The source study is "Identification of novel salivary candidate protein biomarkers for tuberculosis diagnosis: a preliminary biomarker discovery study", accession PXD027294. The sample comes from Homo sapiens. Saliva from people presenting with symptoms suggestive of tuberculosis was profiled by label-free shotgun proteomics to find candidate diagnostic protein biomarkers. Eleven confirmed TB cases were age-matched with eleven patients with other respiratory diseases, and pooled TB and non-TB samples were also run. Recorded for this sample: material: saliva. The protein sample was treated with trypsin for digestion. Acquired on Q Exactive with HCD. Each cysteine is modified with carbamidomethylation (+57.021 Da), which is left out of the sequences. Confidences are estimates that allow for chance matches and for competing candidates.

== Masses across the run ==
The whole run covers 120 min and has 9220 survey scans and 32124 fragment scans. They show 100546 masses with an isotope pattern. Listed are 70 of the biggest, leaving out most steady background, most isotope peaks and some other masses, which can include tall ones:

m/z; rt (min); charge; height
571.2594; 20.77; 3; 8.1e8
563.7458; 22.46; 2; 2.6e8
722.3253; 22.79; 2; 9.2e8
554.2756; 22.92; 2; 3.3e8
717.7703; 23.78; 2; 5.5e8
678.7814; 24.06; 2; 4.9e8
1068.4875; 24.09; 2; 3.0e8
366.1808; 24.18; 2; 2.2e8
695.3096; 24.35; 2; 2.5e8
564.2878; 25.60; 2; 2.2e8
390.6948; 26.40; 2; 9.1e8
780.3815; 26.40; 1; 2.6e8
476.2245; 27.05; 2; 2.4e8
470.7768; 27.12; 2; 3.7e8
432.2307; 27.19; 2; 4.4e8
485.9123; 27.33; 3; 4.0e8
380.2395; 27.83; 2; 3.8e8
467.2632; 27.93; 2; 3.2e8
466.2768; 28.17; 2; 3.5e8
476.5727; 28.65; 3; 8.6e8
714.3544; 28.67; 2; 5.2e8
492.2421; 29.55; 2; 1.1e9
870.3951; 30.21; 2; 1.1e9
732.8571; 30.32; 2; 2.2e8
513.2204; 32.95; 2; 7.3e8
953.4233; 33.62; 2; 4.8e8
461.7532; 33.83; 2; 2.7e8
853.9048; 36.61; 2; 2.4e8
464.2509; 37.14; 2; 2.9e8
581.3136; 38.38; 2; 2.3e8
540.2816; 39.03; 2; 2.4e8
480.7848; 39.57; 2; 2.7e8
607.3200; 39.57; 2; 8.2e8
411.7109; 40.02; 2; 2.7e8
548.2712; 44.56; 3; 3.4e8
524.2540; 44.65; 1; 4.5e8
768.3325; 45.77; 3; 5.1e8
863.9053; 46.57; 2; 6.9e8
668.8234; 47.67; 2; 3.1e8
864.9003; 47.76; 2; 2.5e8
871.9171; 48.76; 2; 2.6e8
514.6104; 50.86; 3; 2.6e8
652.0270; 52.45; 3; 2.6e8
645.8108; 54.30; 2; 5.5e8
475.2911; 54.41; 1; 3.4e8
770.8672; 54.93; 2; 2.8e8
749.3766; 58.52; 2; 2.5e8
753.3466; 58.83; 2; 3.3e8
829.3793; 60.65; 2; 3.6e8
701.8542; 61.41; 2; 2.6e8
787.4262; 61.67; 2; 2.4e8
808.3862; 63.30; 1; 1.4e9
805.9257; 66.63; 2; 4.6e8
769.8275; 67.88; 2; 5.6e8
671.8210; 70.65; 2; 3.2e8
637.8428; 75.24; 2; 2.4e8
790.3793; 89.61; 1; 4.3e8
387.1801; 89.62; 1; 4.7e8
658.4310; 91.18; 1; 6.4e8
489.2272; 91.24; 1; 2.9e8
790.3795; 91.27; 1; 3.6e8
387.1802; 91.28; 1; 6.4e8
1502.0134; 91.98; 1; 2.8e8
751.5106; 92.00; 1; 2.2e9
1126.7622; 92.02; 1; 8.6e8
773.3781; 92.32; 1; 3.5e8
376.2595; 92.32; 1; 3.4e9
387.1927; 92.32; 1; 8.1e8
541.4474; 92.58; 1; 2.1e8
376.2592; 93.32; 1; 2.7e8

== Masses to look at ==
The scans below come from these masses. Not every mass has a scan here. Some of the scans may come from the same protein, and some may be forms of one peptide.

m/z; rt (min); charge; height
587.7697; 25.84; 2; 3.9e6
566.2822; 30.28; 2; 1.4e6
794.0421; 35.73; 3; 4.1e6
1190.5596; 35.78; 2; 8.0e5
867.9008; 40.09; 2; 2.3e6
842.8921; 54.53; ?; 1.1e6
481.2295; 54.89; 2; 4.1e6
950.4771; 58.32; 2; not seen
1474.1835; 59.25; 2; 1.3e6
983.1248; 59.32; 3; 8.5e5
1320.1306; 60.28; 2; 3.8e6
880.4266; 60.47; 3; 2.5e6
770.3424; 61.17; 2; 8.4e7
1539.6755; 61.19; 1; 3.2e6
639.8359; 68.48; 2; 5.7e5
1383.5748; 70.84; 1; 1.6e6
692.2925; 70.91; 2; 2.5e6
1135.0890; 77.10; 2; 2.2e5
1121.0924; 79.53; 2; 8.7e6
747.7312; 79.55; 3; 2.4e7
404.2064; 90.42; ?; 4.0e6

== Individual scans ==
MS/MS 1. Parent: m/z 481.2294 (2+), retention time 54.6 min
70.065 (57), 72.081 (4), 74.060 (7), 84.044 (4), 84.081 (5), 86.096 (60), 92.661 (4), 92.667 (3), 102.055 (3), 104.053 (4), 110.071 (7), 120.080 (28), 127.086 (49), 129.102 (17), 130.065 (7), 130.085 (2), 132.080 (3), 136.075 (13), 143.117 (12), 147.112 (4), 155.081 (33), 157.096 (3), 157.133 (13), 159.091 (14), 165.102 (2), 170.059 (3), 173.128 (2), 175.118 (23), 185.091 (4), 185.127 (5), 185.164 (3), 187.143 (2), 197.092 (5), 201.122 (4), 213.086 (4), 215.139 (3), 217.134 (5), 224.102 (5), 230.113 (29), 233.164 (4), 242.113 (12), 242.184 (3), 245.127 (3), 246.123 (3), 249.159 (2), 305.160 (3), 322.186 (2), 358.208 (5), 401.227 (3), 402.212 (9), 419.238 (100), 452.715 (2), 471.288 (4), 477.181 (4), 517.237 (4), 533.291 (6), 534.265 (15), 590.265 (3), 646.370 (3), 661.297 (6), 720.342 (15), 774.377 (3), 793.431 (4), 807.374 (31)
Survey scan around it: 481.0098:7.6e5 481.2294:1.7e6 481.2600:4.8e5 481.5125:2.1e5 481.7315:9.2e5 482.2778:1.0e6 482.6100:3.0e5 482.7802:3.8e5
What each peak is:
175.118 y1 +R
322.186 y2 +F
419.238 y3 +P
534.265 y4 +D
720.342 y5 +W
807.374 y6 +S
452.715 y7^2 +P
155.081 b2 +GP
242.113 b3 +S
305.160 y2-NH3
401.227 y3-H2O
402.212 y3-NH3
517.237 y4-NH3
224.102 b3-H2O
127.086 a2
157.096 internal PS-CO
185.091 internal PS
213.086 internal DP
217.134 internal PF-CO
245.127 internal PF
70.065 P immonium
120.080 F immonium
159.091 W immonium
Peptide matches: {"GPSWDPFR": 0.99}
From: Heat shock protein beta-1 (HSPB1, P04792)

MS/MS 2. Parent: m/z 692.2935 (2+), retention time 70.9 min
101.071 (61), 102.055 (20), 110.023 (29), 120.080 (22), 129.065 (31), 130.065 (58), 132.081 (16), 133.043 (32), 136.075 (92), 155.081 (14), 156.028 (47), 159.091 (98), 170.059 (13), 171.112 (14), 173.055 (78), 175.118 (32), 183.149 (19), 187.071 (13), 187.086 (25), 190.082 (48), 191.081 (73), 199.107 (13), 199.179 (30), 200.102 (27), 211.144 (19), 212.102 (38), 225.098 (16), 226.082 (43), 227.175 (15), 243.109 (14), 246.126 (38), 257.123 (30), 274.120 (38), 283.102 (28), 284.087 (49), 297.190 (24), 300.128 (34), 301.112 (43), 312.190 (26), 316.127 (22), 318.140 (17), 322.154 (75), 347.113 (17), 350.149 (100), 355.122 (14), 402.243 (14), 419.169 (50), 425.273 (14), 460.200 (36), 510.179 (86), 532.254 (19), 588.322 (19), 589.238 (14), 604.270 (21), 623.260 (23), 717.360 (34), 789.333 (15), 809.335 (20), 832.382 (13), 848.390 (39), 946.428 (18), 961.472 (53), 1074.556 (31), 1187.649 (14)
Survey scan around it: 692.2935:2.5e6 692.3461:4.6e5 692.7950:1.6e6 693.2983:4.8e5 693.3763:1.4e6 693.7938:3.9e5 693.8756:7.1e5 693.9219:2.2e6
What each peak is:
190.082 y2 +NG
318.140 y3 +Q
350.149 b2 +YW
510.179 b3 +C
623.260 b4 +L
809.335 b5 +W
173.055 y2-NH3
300.128 y3-H2O
301.112 y3-NH3
322.154 a2
257.123 internal GAQ
460.200 internal WCL
589.238 internal CLWE
101.071 Q immonium
102.055 E immonium
133.043 C(cam) immonium
136.075 Y immonium
159.091 W immonium
Peptide matches: {"YWCLWEGAQNG": 0.99}
From: Polymeric immunoglobulin receptor (PIGR, P01833)

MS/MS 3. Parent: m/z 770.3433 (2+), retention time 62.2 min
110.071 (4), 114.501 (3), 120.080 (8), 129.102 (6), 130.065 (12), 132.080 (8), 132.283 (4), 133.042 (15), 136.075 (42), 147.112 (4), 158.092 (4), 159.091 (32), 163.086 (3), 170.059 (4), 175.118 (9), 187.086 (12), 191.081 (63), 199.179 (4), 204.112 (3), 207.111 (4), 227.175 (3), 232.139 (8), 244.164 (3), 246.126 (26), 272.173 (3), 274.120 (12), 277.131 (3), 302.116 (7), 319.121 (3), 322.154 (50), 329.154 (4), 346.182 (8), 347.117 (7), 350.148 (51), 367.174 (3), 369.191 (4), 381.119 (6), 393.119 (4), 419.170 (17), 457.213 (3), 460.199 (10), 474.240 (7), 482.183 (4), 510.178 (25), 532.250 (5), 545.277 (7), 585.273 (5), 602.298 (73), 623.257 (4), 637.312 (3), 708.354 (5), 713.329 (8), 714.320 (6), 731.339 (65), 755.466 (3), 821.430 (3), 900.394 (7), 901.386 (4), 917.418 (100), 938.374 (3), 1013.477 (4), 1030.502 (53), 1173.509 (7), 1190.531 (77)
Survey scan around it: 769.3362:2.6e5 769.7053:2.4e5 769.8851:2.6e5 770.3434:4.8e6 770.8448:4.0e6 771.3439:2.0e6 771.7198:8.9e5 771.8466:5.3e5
Against scan 2, the neutral mass is about 156.10 Da heavier. The peaks in common include that scan's b2, b3 and b4. Shifted by that mass: that scan's y2 to 346.182 (y3 here), y3 to 474.240 (y4 here).
What each peak is:
175.118 y1 +R
232.139 y2 +G
346.182 y3 +N
474.240 y4 +Q
545.277 y5 +A
602.298 y6 +G
731.339 y7 +E
917.418 y8 +W
1030.502 y9 +L
1190.531 y10 +C
350.148 b2 +YW
510.178 b3 +C
623.257 b4 +L
938.374 b6 +WE
158.092 y1-NH3
329.154 y3-NH3
457.213 y4-NH3
585.273 y6-NH3
713.329 y7-H2O
714.320 y7-NH3
900.394 y8-NH3
1013.477 y9-NH3
1173.509 y10-NH3
322.154 a2
482.183 a3
246.126 internal CL-CO
274.120 internal CL
319.121 internal WC-CO
347.117 internal WC
460.199 internal WCL
133.042 C(cam) immonium
136.075 Y immonium
159.091 W immonium
Peptide matches: {"YWCLWEGAQNGR": 0.99}
From: Polymeric immunoglobulin receptor (PIGR, P01833)

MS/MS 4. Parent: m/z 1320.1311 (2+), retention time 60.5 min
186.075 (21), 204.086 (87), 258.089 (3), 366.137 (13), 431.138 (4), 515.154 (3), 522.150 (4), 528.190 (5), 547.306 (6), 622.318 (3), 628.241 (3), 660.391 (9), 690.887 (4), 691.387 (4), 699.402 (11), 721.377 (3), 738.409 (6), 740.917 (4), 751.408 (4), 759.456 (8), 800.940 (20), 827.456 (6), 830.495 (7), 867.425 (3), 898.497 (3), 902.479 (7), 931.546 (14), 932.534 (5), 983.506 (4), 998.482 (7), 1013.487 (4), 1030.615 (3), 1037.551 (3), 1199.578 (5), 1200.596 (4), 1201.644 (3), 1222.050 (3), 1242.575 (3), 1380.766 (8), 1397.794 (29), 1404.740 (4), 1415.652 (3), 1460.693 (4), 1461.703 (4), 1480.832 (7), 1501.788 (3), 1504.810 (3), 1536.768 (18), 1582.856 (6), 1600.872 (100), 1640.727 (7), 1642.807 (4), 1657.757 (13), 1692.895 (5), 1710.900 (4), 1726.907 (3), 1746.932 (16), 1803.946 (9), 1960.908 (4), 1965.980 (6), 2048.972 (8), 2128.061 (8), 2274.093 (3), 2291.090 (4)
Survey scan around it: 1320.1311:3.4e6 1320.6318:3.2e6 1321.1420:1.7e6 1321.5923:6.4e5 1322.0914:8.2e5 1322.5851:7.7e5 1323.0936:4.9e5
What each peak is:
547.306 y5
660.391 y6 +L
759.456 y7 +V
830.495 y8 +A
931.546 y9 +T
1030.615 y10 +V
738.409 b8
1037.551 b11 +LGE
622.318 b7-NH3
721.377 b8-NH3
186.075 oxonium HexNAc-H2O
204.086 oxonium HexNAc
366.137 oxonium HexHexNAc
528.190 oxonium Hex2HexNAc
699.402 Y0^2
800.940 Y1^2
902.479 Y2^2
983.506 Y3^2
1397.794 Y0
1600.872 Y1
1746.932 Y1+Fuc
1803.946 Y2
1965.980 Y3
2128.061 Y4
Peptide matches: {"VPGN[Glycan:HexNAc3Hex3Fuc1]VTAVLGETLK": 0.90}
From: Polymeric immunoglobulin receptor (PIGR, P01833)

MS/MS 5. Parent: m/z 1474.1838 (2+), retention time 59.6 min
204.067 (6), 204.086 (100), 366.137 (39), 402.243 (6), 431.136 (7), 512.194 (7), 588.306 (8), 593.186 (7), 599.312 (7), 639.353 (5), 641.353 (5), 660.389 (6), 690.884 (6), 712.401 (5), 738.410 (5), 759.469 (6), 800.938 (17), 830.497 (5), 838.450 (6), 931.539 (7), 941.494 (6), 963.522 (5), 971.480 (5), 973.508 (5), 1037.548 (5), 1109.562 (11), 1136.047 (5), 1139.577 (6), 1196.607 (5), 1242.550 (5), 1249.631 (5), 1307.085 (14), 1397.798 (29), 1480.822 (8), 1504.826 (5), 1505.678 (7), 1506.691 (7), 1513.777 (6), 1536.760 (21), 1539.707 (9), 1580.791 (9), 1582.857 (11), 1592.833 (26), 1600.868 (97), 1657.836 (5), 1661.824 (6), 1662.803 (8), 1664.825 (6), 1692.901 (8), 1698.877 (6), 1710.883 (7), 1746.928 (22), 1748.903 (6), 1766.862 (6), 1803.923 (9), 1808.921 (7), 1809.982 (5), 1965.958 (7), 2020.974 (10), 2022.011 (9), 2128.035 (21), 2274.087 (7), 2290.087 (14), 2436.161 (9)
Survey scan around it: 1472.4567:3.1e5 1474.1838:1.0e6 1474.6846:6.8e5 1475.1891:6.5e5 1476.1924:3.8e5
What each peak is:
660.389 y6
759.469 y7 +V
830.497 y8 +A
931.539 y9 +T
639.353 b7
738.410 b8 +V
1037.548 b11 +LGE
641.353 y13-NH3^2
204.086 oxonium HexNAc
366.137 oxonium HexHexNAc
512.194 oxonium HexHexNAcFuc
800.938 Y1^2
1397.798 Y0
1600.868 Y1
1746.928 Y1+Fuc
1803.923 Y2
2128.035 Y4
2290.087 Y5
Peptide matches: {"VPGNVTAVLGETLK with an N-glycan of about 1550 Da, composition not settled": 0.90}
From: Polymeric immunoglobulin receptor (PIGR, P01833)

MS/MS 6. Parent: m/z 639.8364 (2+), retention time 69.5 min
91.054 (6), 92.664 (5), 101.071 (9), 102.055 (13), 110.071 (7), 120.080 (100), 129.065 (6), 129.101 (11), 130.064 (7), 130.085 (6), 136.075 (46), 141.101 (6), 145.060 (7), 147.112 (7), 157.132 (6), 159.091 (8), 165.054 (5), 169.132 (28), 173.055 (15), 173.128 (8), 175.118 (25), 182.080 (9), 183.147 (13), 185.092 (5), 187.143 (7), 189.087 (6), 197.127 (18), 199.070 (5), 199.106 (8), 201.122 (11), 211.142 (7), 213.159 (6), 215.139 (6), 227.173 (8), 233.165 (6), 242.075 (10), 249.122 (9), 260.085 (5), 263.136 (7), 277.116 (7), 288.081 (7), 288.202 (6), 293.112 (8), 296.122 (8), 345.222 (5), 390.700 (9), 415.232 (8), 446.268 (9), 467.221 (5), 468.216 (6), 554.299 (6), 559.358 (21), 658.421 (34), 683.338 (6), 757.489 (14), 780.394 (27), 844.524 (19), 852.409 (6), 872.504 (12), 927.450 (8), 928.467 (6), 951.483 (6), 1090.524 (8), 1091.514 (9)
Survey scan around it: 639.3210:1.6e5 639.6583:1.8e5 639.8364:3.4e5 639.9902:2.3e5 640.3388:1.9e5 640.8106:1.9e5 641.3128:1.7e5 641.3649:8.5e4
What each peak is: -
Peptide matches: no reliable match

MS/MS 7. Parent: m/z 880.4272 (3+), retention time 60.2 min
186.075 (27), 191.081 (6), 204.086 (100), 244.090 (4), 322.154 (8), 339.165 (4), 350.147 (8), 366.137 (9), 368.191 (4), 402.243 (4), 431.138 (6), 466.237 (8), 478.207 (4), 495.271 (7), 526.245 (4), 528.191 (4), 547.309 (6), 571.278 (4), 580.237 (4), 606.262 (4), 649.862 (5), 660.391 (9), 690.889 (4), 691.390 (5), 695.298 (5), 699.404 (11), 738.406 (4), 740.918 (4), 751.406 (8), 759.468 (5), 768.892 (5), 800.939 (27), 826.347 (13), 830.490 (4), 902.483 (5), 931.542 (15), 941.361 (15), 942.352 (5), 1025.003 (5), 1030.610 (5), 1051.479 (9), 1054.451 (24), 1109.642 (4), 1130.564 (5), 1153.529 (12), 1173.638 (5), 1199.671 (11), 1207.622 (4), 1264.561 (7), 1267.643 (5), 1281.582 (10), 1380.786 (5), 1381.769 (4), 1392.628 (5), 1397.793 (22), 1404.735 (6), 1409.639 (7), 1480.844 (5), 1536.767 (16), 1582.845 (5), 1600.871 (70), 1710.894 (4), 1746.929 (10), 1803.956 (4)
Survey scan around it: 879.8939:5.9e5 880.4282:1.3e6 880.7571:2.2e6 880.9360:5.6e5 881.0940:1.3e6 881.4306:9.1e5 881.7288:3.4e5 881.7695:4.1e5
What each peak is:
547.309 y5
660.391 y6 +L
759.468 y7 +V
830.490 y8 +A
931.542 y9 +T
1030.610 y10 +V
649.862 y13^2 +PGN
368.191 b4
738.406 b8
186.075 oxonium HexNAc-H2O
204.086 oxonium HexNAc
366.137 oxonium HexHexNAc
528.191 oxonium Hex2HexNAc
699.404 Y0^2
800.939 Y1^2
902.483 Y2^2
1397.793 Y0
1600.871 Y1
1746.929 Y1+Fuc
1803.956 Y2
Peptide matches: {"VPGN[Glycan:HexNAc3Hex3Fuc1]VTAVLGETLK": 0.90}
From: Polymeric immunoglobulin receptor (PIGR, P01833)

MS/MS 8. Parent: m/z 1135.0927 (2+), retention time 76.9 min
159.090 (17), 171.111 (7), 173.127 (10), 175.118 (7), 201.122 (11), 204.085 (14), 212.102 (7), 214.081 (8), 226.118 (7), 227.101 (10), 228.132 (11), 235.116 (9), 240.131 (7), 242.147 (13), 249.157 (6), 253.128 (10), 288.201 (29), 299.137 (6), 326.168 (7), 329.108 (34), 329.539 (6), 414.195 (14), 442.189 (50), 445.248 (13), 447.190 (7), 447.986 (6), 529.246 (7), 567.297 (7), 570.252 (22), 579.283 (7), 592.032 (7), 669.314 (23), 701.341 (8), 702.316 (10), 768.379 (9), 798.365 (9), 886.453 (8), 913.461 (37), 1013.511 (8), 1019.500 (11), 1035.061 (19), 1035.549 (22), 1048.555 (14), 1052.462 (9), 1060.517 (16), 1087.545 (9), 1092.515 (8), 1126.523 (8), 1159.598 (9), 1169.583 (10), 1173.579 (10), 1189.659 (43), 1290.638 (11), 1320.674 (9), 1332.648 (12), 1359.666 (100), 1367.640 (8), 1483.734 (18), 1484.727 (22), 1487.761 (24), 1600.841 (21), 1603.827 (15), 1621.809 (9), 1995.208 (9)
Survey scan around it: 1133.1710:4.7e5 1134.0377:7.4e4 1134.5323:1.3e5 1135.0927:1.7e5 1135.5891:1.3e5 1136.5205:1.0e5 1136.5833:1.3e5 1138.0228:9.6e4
What each peak is:
175.118 y1 +R
288.201 y2 +L
567.297 y9^2
1359.666 y11 +PE
1487.761 y12 +K
1600.841 y13 +L
214.081 b2 +[Formyl]-NA
329.108 b3 +D
442.189 b4 +L
570.252 b5 +Q
669.314 b6 +V
1019.500 y8-NH3
414.195 a4
Peptide matches: {"[Formyl]-NADLQVLKPEPELVYEDLR": 0.90}
From: Polymeric immunoglobulin receptor (PIGR, P01833)

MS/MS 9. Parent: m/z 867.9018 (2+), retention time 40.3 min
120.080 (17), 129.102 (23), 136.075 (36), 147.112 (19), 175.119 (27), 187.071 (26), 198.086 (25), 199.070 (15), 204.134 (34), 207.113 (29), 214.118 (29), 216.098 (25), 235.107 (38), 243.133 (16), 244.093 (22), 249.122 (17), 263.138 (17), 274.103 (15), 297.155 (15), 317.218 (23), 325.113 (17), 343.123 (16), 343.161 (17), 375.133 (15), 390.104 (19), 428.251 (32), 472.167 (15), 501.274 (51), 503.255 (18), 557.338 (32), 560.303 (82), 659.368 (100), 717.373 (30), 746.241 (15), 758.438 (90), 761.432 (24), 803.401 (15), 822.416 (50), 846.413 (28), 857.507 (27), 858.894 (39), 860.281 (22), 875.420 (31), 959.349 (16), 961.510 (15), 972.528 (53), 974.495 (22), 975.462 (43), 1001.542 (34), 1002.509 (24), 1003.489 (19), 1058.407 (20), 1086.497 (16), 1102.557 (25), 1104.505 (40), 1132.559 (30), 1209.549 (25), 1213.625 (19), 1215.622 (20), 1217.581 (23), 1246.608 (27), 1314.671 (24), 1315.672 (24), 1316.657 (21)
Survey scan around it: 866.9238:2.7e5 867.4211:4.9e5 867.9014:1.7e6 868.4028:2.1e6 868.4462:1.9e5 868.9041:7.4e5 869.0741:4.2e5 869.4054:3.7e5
What each peak is:
147.112 y1 +K
204.134 y2 +G
317.218 y3 +L
560.303 y5 +NT[Formyl]
659.368 y6 +V
758.438 y7 +V
857.507 y8 +V
972.528 y9 +D
1132.559 y10 +C
1246.608 y11 +N
216.098 b2 +QS
129.102 y1-H2O
428.251 y4-H2O
198.086 b2-H2O
199.070 b2-NH3
343.123 b4-NH3
472.167 b5-NH3
746.241 b7-NH3
860.281 b8-H2O
959.349 b9-H2O
858.894 precursor-H2O^2
187.071 internal GE
214.118 internal VN
243.133 internal T[Formyl]L
244.093 internal EN
274.103 internal SGE
343.161 internal VNT[Formyl]
375.133 internal CDV
390.104 internal NCD
Peptide matches: {"QSSGENCDVVVNT[Formyl]LGK": 0.90}
From: Polymeric immunoglobulin receptor (PIGR, P01833)

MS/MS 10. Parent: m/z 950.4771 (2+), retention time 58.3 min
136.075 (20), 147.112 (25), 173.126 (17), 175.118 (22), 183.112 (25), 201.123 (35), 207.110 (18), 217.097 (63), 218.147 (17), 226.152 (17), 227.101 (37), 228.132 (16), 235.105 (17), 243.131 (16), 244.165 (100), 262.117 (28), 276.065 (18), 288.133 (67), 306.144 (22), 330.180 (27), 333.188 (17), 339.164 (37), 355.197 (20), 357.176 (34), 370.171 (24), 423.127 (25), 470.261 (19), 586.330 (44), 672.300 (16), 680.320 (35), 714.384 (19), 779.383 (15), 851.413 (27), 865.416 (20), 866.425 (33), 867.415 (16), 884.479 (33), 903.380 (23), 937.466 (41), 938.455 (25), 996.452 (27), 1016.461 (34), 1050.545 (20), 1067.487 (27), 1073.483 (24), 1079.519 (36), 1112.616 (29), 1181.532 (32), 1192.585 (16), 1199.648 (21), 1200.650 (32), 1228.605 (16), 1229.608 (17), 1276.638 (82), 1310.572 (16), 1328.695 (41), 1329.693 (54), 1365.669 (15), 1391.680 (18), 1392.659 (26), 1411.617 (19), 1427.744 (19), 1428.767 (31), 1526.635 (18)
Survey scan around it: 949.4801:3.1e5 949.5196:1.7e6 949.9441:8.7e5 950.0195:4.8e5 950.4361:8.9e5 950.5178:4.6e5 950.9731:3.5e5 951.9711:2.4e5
What each peak is: -
Peptide matches: no confident match

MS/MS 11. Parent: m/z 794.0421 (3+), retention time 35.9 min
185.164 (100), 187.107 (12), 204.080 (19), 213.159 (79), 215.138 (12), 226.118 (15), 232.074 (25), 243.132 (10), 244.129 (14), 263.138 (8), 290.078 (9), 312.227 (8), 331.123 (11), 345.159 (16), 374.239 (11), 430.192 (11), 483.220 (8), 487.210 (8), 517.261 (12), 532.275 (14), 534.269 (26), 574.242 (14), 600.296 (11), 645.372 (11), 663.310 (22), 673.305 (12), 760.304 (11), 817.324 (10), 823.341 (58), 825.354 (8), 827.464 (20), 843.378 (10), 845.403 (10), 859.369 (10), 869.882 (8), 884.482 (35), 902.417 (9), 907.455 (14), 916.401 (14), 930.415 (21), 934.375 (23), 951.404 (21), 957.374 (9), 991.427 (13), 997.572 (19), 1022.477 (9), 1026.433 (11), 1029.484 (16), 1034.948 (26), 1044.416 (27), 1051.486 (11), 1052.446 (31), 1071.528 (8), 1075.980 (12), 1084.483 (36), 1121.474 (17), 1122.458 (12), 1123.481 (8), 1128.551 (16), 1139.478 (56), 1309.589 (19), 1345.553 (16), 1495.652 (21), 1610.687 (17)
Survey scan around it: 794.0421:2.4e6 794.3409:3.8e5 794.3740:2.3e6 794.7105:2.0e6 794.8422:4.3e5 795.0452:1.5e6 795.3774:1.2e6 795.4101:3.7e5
What each peak is:
374.239 y3 +NIK
534.269 y4 +C
663.310 y5 +E
823.341 y6 +C
951.404 y7 +Q
1052.446 y8 +T
1139.478 y9 +S
1309.589 y11 +GL
1495.652 y13 +GE
1610.687 y14 +D
869.882 y15^2 +K
991.427 y18^2 +GAD
1034.948 y19^2 +S
1084.483 y20^2 +V
213.159 b2 +LV
312.227 b3 +V
1071.528 b11
1128.551 b12 +G
934.375 y7-NH3
1121.474 y9-H2O
1122.458 y9-NH3
1026.433 y19-NH3^2
185.164 a2
187.107 internal VS
244.129 internal DK
290.078 internal CE
331.123 internal SGAD
430.192 internal ADKD
Peptide matches: {"LVVSGADKDGEGLSTQCECNIK": 0.99}
From: Desmoglein-3 (DSG3, P32926)

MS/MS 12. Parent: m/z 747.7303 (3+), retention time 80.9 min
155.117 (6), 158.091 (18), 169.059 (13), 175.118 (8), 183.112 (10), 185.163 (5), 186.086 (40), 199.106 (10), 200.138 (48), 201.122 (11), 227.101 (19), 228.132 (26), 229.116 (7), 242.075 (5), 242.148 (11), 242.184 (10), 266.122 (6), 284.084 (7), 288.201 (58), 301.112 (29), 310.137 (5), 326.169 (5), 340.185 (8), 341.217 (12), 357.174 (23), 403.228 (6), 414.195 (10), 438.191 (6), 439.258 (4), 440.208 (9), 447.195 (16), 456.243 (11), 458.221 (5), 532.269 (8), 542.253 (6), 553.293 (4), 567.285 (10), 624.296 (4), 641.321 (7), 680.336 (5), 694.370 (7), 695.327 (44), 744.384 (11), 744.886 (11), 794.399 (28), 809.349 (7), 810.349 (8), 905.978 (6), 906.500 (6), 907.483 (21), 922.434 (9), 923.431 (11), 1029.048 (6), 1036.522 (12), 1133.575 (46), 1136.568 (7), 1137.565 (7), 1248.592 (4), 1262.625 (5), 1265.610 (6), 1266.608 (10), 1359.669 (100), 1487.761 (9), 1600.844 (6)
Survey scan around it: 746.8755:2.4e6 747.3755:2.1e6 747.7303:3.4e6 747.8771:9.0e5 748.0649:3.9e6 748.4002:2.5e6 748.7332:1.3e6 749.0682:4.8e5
Compared with scan 8, this peptide measures about 28.00 Da lighter. Shared peaks include that scan's y1, y2, y11, y12 and y13. Moved by the same mass: that scan's b2 to 186.086, b3 to 301.112, b4 to 414.195, b5 to 542.253, b6 to 641.321.
What each peak is:
175.118 y1 +R
288.201 y2 +L
403.228 y3 +D
532.269 y4 +E
695.327 y5 +Y
794.399 y6 +V
907.483 y7 +L
1036.522 y8 +E
1133.575 y9 +P
1262.625 y10 +E
1359.669 y11 +P
680.336 y11^2
1487.761 y12 +K
744.384 y12^2
1600.844 y13 +L
186.086 b2 +NA
301.112 b3 +D
414.195 b4 +L
542.253 b5 +Q
641.321 b6 +V
905.978 y15-NH3^2
169.059 b2-NH3
284.084 b3-NH3
624.296 b6-NH3
158.091 a2
199.106 internal PE-CO
200.138 internal QV-CO
201.122 internal DL-CO
227.101 internal PE
228.132 internal QV
229.116 internal DL
242.148 internal LQ
242.184 internal LK
340.185 internal PEL
341.217 internal LQV
357.174 internal DLQ
456.243 internal DLQV
744.886 y12^2 13C
Peptide matches: {"NADLQVLKPEPELVYEDLR": 0.99}
From: Polymeric immunoglobulin receptor (PIGR, P01833)

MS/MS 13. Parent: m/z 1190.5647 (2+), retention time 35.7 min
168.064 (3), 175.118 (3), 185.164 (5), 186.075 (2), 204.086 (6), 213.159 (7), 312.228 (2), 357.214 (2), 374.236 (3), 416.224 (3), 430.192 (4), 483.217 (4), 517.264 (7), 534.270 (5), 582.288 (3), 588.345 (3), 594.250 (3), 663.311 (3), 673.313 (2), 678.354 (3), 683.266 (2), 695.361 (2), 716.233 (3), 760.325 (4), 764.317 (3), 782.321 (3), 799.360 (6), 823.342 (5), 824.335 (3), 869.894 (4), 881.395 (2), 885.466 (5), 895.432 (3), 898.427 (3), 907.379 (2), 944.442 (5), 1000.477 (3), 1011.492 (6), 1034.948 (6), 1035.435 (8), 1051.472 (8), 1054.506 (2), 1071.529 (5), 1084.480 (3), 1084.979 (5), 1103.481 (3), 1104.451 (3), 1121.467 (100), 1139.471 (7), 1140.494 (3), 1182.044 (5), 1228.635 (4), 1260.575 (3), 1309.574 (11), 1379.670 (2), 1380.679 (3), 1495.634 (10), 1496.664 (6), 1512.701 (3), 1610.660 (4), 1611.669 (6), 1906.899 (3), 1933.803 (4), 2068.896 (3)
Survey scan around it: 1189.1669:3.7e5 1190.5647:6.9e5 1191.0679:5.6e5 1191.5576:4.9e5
Same neutral mass as scan 11, at another charge and at about the same time. The peaks in common include that scan's y6, y9, y11, y13, y14, y15^2, y19^2 and y20^2.
What each peak is:
374.236 y3 +NIK
534.270 y4 +C
663.311 y5 +E
823.342 y6 +C
1139.471 y9 +STQ
1309.574 y11 +GL
1495.634 y13 +GE
1610.660 y14 +D
869.894 y15^2 +K
2068.896 y19
1034.948 y19^2
1084.480 y20^2 +V
213.159 b2 +LV
312.228 b3 +V
885.466 b9
1071.529 b11 +GE
357.214 y3-NH3
1121.467 y9-H2O
1054.506 b11-NH3
185.164 a2
1182.044 precursor-NH3^2
430.192 internal ADKD
1084.979 y20^2 13C
1611.669 y14 13C
Peptide matches: {"LVVSGADKDGEGLSTQCECNIK": 0.99}
From: Desmoglein-3 (DSG3, P32926)

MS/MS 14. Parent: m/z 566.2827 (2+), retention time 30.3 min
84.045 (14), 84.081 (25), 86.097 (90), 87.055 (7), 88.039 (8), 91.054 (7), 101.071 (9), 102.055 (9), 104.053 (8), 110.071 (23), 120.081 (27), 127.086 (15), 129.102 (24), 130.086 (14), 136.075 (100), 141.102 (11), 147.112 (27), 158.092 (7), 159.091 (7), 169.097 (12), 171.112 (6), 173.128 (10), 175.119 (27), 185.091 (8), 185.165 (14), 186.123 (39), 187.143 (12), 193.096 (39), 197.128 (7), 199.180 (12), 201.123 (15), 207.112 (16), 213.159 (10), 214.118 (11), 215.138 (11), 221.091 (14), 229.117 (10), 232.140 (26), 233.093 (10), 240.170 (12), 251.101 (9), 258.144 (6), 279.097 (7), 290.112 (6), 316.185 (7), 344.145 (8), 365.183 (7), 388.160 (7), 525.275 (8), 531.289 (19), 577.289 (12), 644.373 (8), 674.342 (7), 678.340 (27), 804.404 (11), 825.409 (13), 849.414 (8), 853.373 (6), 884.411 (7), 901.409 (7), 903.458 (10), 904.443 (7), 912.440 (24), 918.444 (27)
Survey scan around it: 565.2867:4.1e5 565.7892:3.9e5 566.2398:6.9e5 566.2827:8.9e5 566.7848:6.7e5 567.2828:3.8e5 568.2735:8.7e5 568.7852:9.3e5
What each peak is:
175.119 y1 +R
232.140 y2 +G
531.289 y5 +ALD
644.373 y6 +L
804.404 y7 +C
918.444 y8 +N
214.118 b2 +NV
158.092 y1-NH3
901.409 y8-NH3
87.055 a1
186.123 a2
86.097 L/I immonium
88.039 D immonium
Peptide matches: {"NVNCLALDGR": 0.99}
From: Quinone oxidoreductase PIG3 (TP53I3, Q53FA7)

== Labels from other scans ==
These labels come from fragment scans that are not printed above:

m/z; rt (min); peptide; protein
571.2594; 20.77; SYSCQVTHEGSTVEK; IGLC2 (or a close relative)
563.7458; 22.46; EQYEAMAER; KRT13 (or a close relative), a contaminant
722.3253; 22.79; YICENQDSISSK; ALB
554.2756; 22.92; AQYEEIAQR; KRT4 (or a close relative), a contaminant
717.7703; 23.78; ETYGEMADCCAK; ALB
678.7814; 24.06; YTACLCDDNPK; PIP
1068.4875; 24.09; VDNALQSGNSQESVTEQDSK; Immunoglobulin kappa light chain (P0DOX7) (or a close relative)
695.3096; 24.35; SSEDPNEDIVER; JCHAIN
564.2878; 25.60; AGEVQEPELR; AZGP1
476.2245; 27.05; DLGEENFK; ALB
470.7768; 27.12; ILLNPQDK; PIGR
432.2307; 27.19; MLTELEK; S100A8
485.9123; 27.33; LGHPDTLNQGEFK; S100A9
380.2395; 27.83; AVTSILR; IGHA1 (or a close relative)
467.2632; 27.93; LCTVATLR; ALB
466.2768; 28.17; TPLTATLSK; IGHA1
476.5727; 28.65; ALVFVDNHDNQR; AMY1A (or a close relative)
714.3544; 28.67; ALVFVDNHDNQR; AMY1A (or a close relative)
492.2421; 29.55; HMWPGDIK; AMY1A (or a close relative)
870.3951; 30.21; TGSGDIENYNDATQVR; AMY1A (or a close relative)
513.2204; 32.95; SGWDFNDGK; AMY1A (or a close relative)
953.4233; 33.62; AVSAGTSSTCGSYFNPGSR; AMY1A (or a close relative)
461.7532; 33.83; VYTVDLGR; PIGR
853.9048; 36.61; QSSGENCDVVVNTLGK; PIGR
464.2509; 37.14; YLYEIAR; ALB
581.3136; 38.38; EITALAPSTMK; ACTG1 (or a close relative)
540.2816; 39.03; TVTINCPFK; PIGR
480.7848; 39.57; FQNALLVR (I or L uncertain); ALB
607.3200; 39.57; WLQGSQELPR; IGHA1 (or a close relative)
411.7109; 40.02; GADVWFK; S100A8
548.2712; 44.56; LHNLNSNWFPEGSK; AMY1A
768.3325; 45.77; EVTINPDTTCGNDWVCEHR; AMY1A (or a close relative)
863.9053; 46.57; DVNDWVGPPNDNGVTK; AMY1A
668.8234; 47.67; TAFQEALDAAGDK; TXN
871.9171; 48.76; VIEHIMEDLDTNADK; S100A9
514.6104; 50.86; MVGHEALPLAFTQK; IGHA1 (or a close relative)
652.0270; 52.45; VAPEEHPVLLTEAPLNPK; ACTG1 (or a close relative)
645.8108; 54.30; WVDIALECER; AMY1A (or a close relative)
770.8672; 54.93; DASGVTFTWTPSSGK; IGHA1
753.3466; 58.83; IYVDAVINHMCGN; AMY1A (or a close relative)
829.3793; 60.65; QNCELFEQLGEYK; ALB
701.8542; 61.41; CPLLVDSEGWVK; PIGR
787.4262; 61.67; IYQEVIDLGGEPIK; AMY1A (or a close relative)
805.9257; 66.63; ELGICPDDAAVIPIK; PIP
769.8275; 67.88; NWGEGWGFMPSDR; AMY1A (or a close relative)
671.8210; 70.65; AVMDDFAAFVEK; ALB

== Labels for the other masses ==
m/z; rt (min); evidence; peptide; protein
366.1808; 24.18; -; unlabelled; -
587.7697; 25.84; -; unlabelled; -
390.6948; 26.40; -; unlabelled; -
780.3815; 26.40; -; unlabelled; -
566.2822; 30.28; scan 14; NVNCLALDGR; TP53I3
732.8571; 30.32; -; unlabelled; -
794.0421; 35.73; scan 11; LVVSGADKDGEGLSTQCECNIK; DSG3
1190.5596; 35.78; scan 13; LVVSGADKDGEGLSTQCECNIK; DSG3
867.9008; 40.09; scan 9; QSSGENCDVVVNT[Formyl]LGK; PIGR
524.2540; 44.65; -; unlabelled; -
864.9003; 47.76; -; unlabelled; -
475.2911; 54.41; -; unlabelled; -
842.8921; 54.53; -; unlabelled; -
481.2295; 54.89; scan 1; GPSWDPFR; HSPB1
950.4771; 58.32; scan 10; unlabelled; -
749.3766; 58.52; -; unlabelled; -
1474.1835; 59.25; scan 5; VPGNVTAVLGETLK, glycosylated (about 1550 Da of glycan, composition uncertain); PIGR
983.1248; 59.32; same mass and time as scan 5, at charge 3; VPGNVTAVLGETLK with an N-glycan of about 1550 Da, composition not settled; PIGR
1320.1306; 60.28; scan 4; VPGN[Glycan:HexNAc3Hex3Fuc1]VTAVLGETLK; PIGR
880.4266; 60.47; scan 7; VPGN[Glycan:HexNAc3Hex3Fuc1]VTAVLGETLK; PIGR
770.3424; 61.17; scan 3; YWCLWEGAQNGR; PIGR
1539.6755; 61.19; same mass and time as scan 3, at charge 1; YWCLWEGAQNGR; PIGR
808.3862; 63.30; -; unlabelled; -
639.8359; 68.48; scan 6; unlabelled; -
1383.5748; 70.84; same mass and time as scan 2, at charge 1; YWCLWEGAQNG; PIGR
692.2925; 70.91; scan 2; YWCLWEGAQNG; PIGR
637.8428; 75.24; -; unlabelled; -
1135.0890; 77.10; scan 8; [Formyl]-NADLQVLKPEPELVYEDLR; PIGR
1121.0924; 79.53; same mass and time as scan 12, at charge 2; NADLQVLKPEPELVYEDLR; PIGR
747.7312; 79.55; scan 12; NADLQVLKPEPELVYEDLR; PIGR
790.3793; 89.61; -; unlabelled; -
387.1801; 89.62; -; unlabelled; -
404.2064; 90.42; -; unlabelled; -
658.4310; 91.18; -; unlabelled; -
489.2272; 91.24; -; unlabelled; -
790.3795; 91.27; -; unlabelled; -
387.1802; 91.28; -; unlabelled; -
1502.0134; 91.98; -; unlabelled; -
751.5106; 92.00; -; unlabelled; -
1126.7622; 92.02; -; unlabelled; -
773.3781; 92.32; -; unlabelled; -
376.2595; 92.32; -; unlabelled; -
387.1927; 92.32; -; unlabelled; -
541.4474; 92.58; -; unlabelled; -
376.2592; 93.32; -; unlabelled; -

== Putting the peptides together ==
- Scans 2, 3, 4, 5, 7, 8, 9 and 12: 5 peptides of Polymeric immunoglobulin receptor (PIGR, P01833). These scans cover residues 232-250, 273-288, 383-394 and 466-479 of its 764 residues.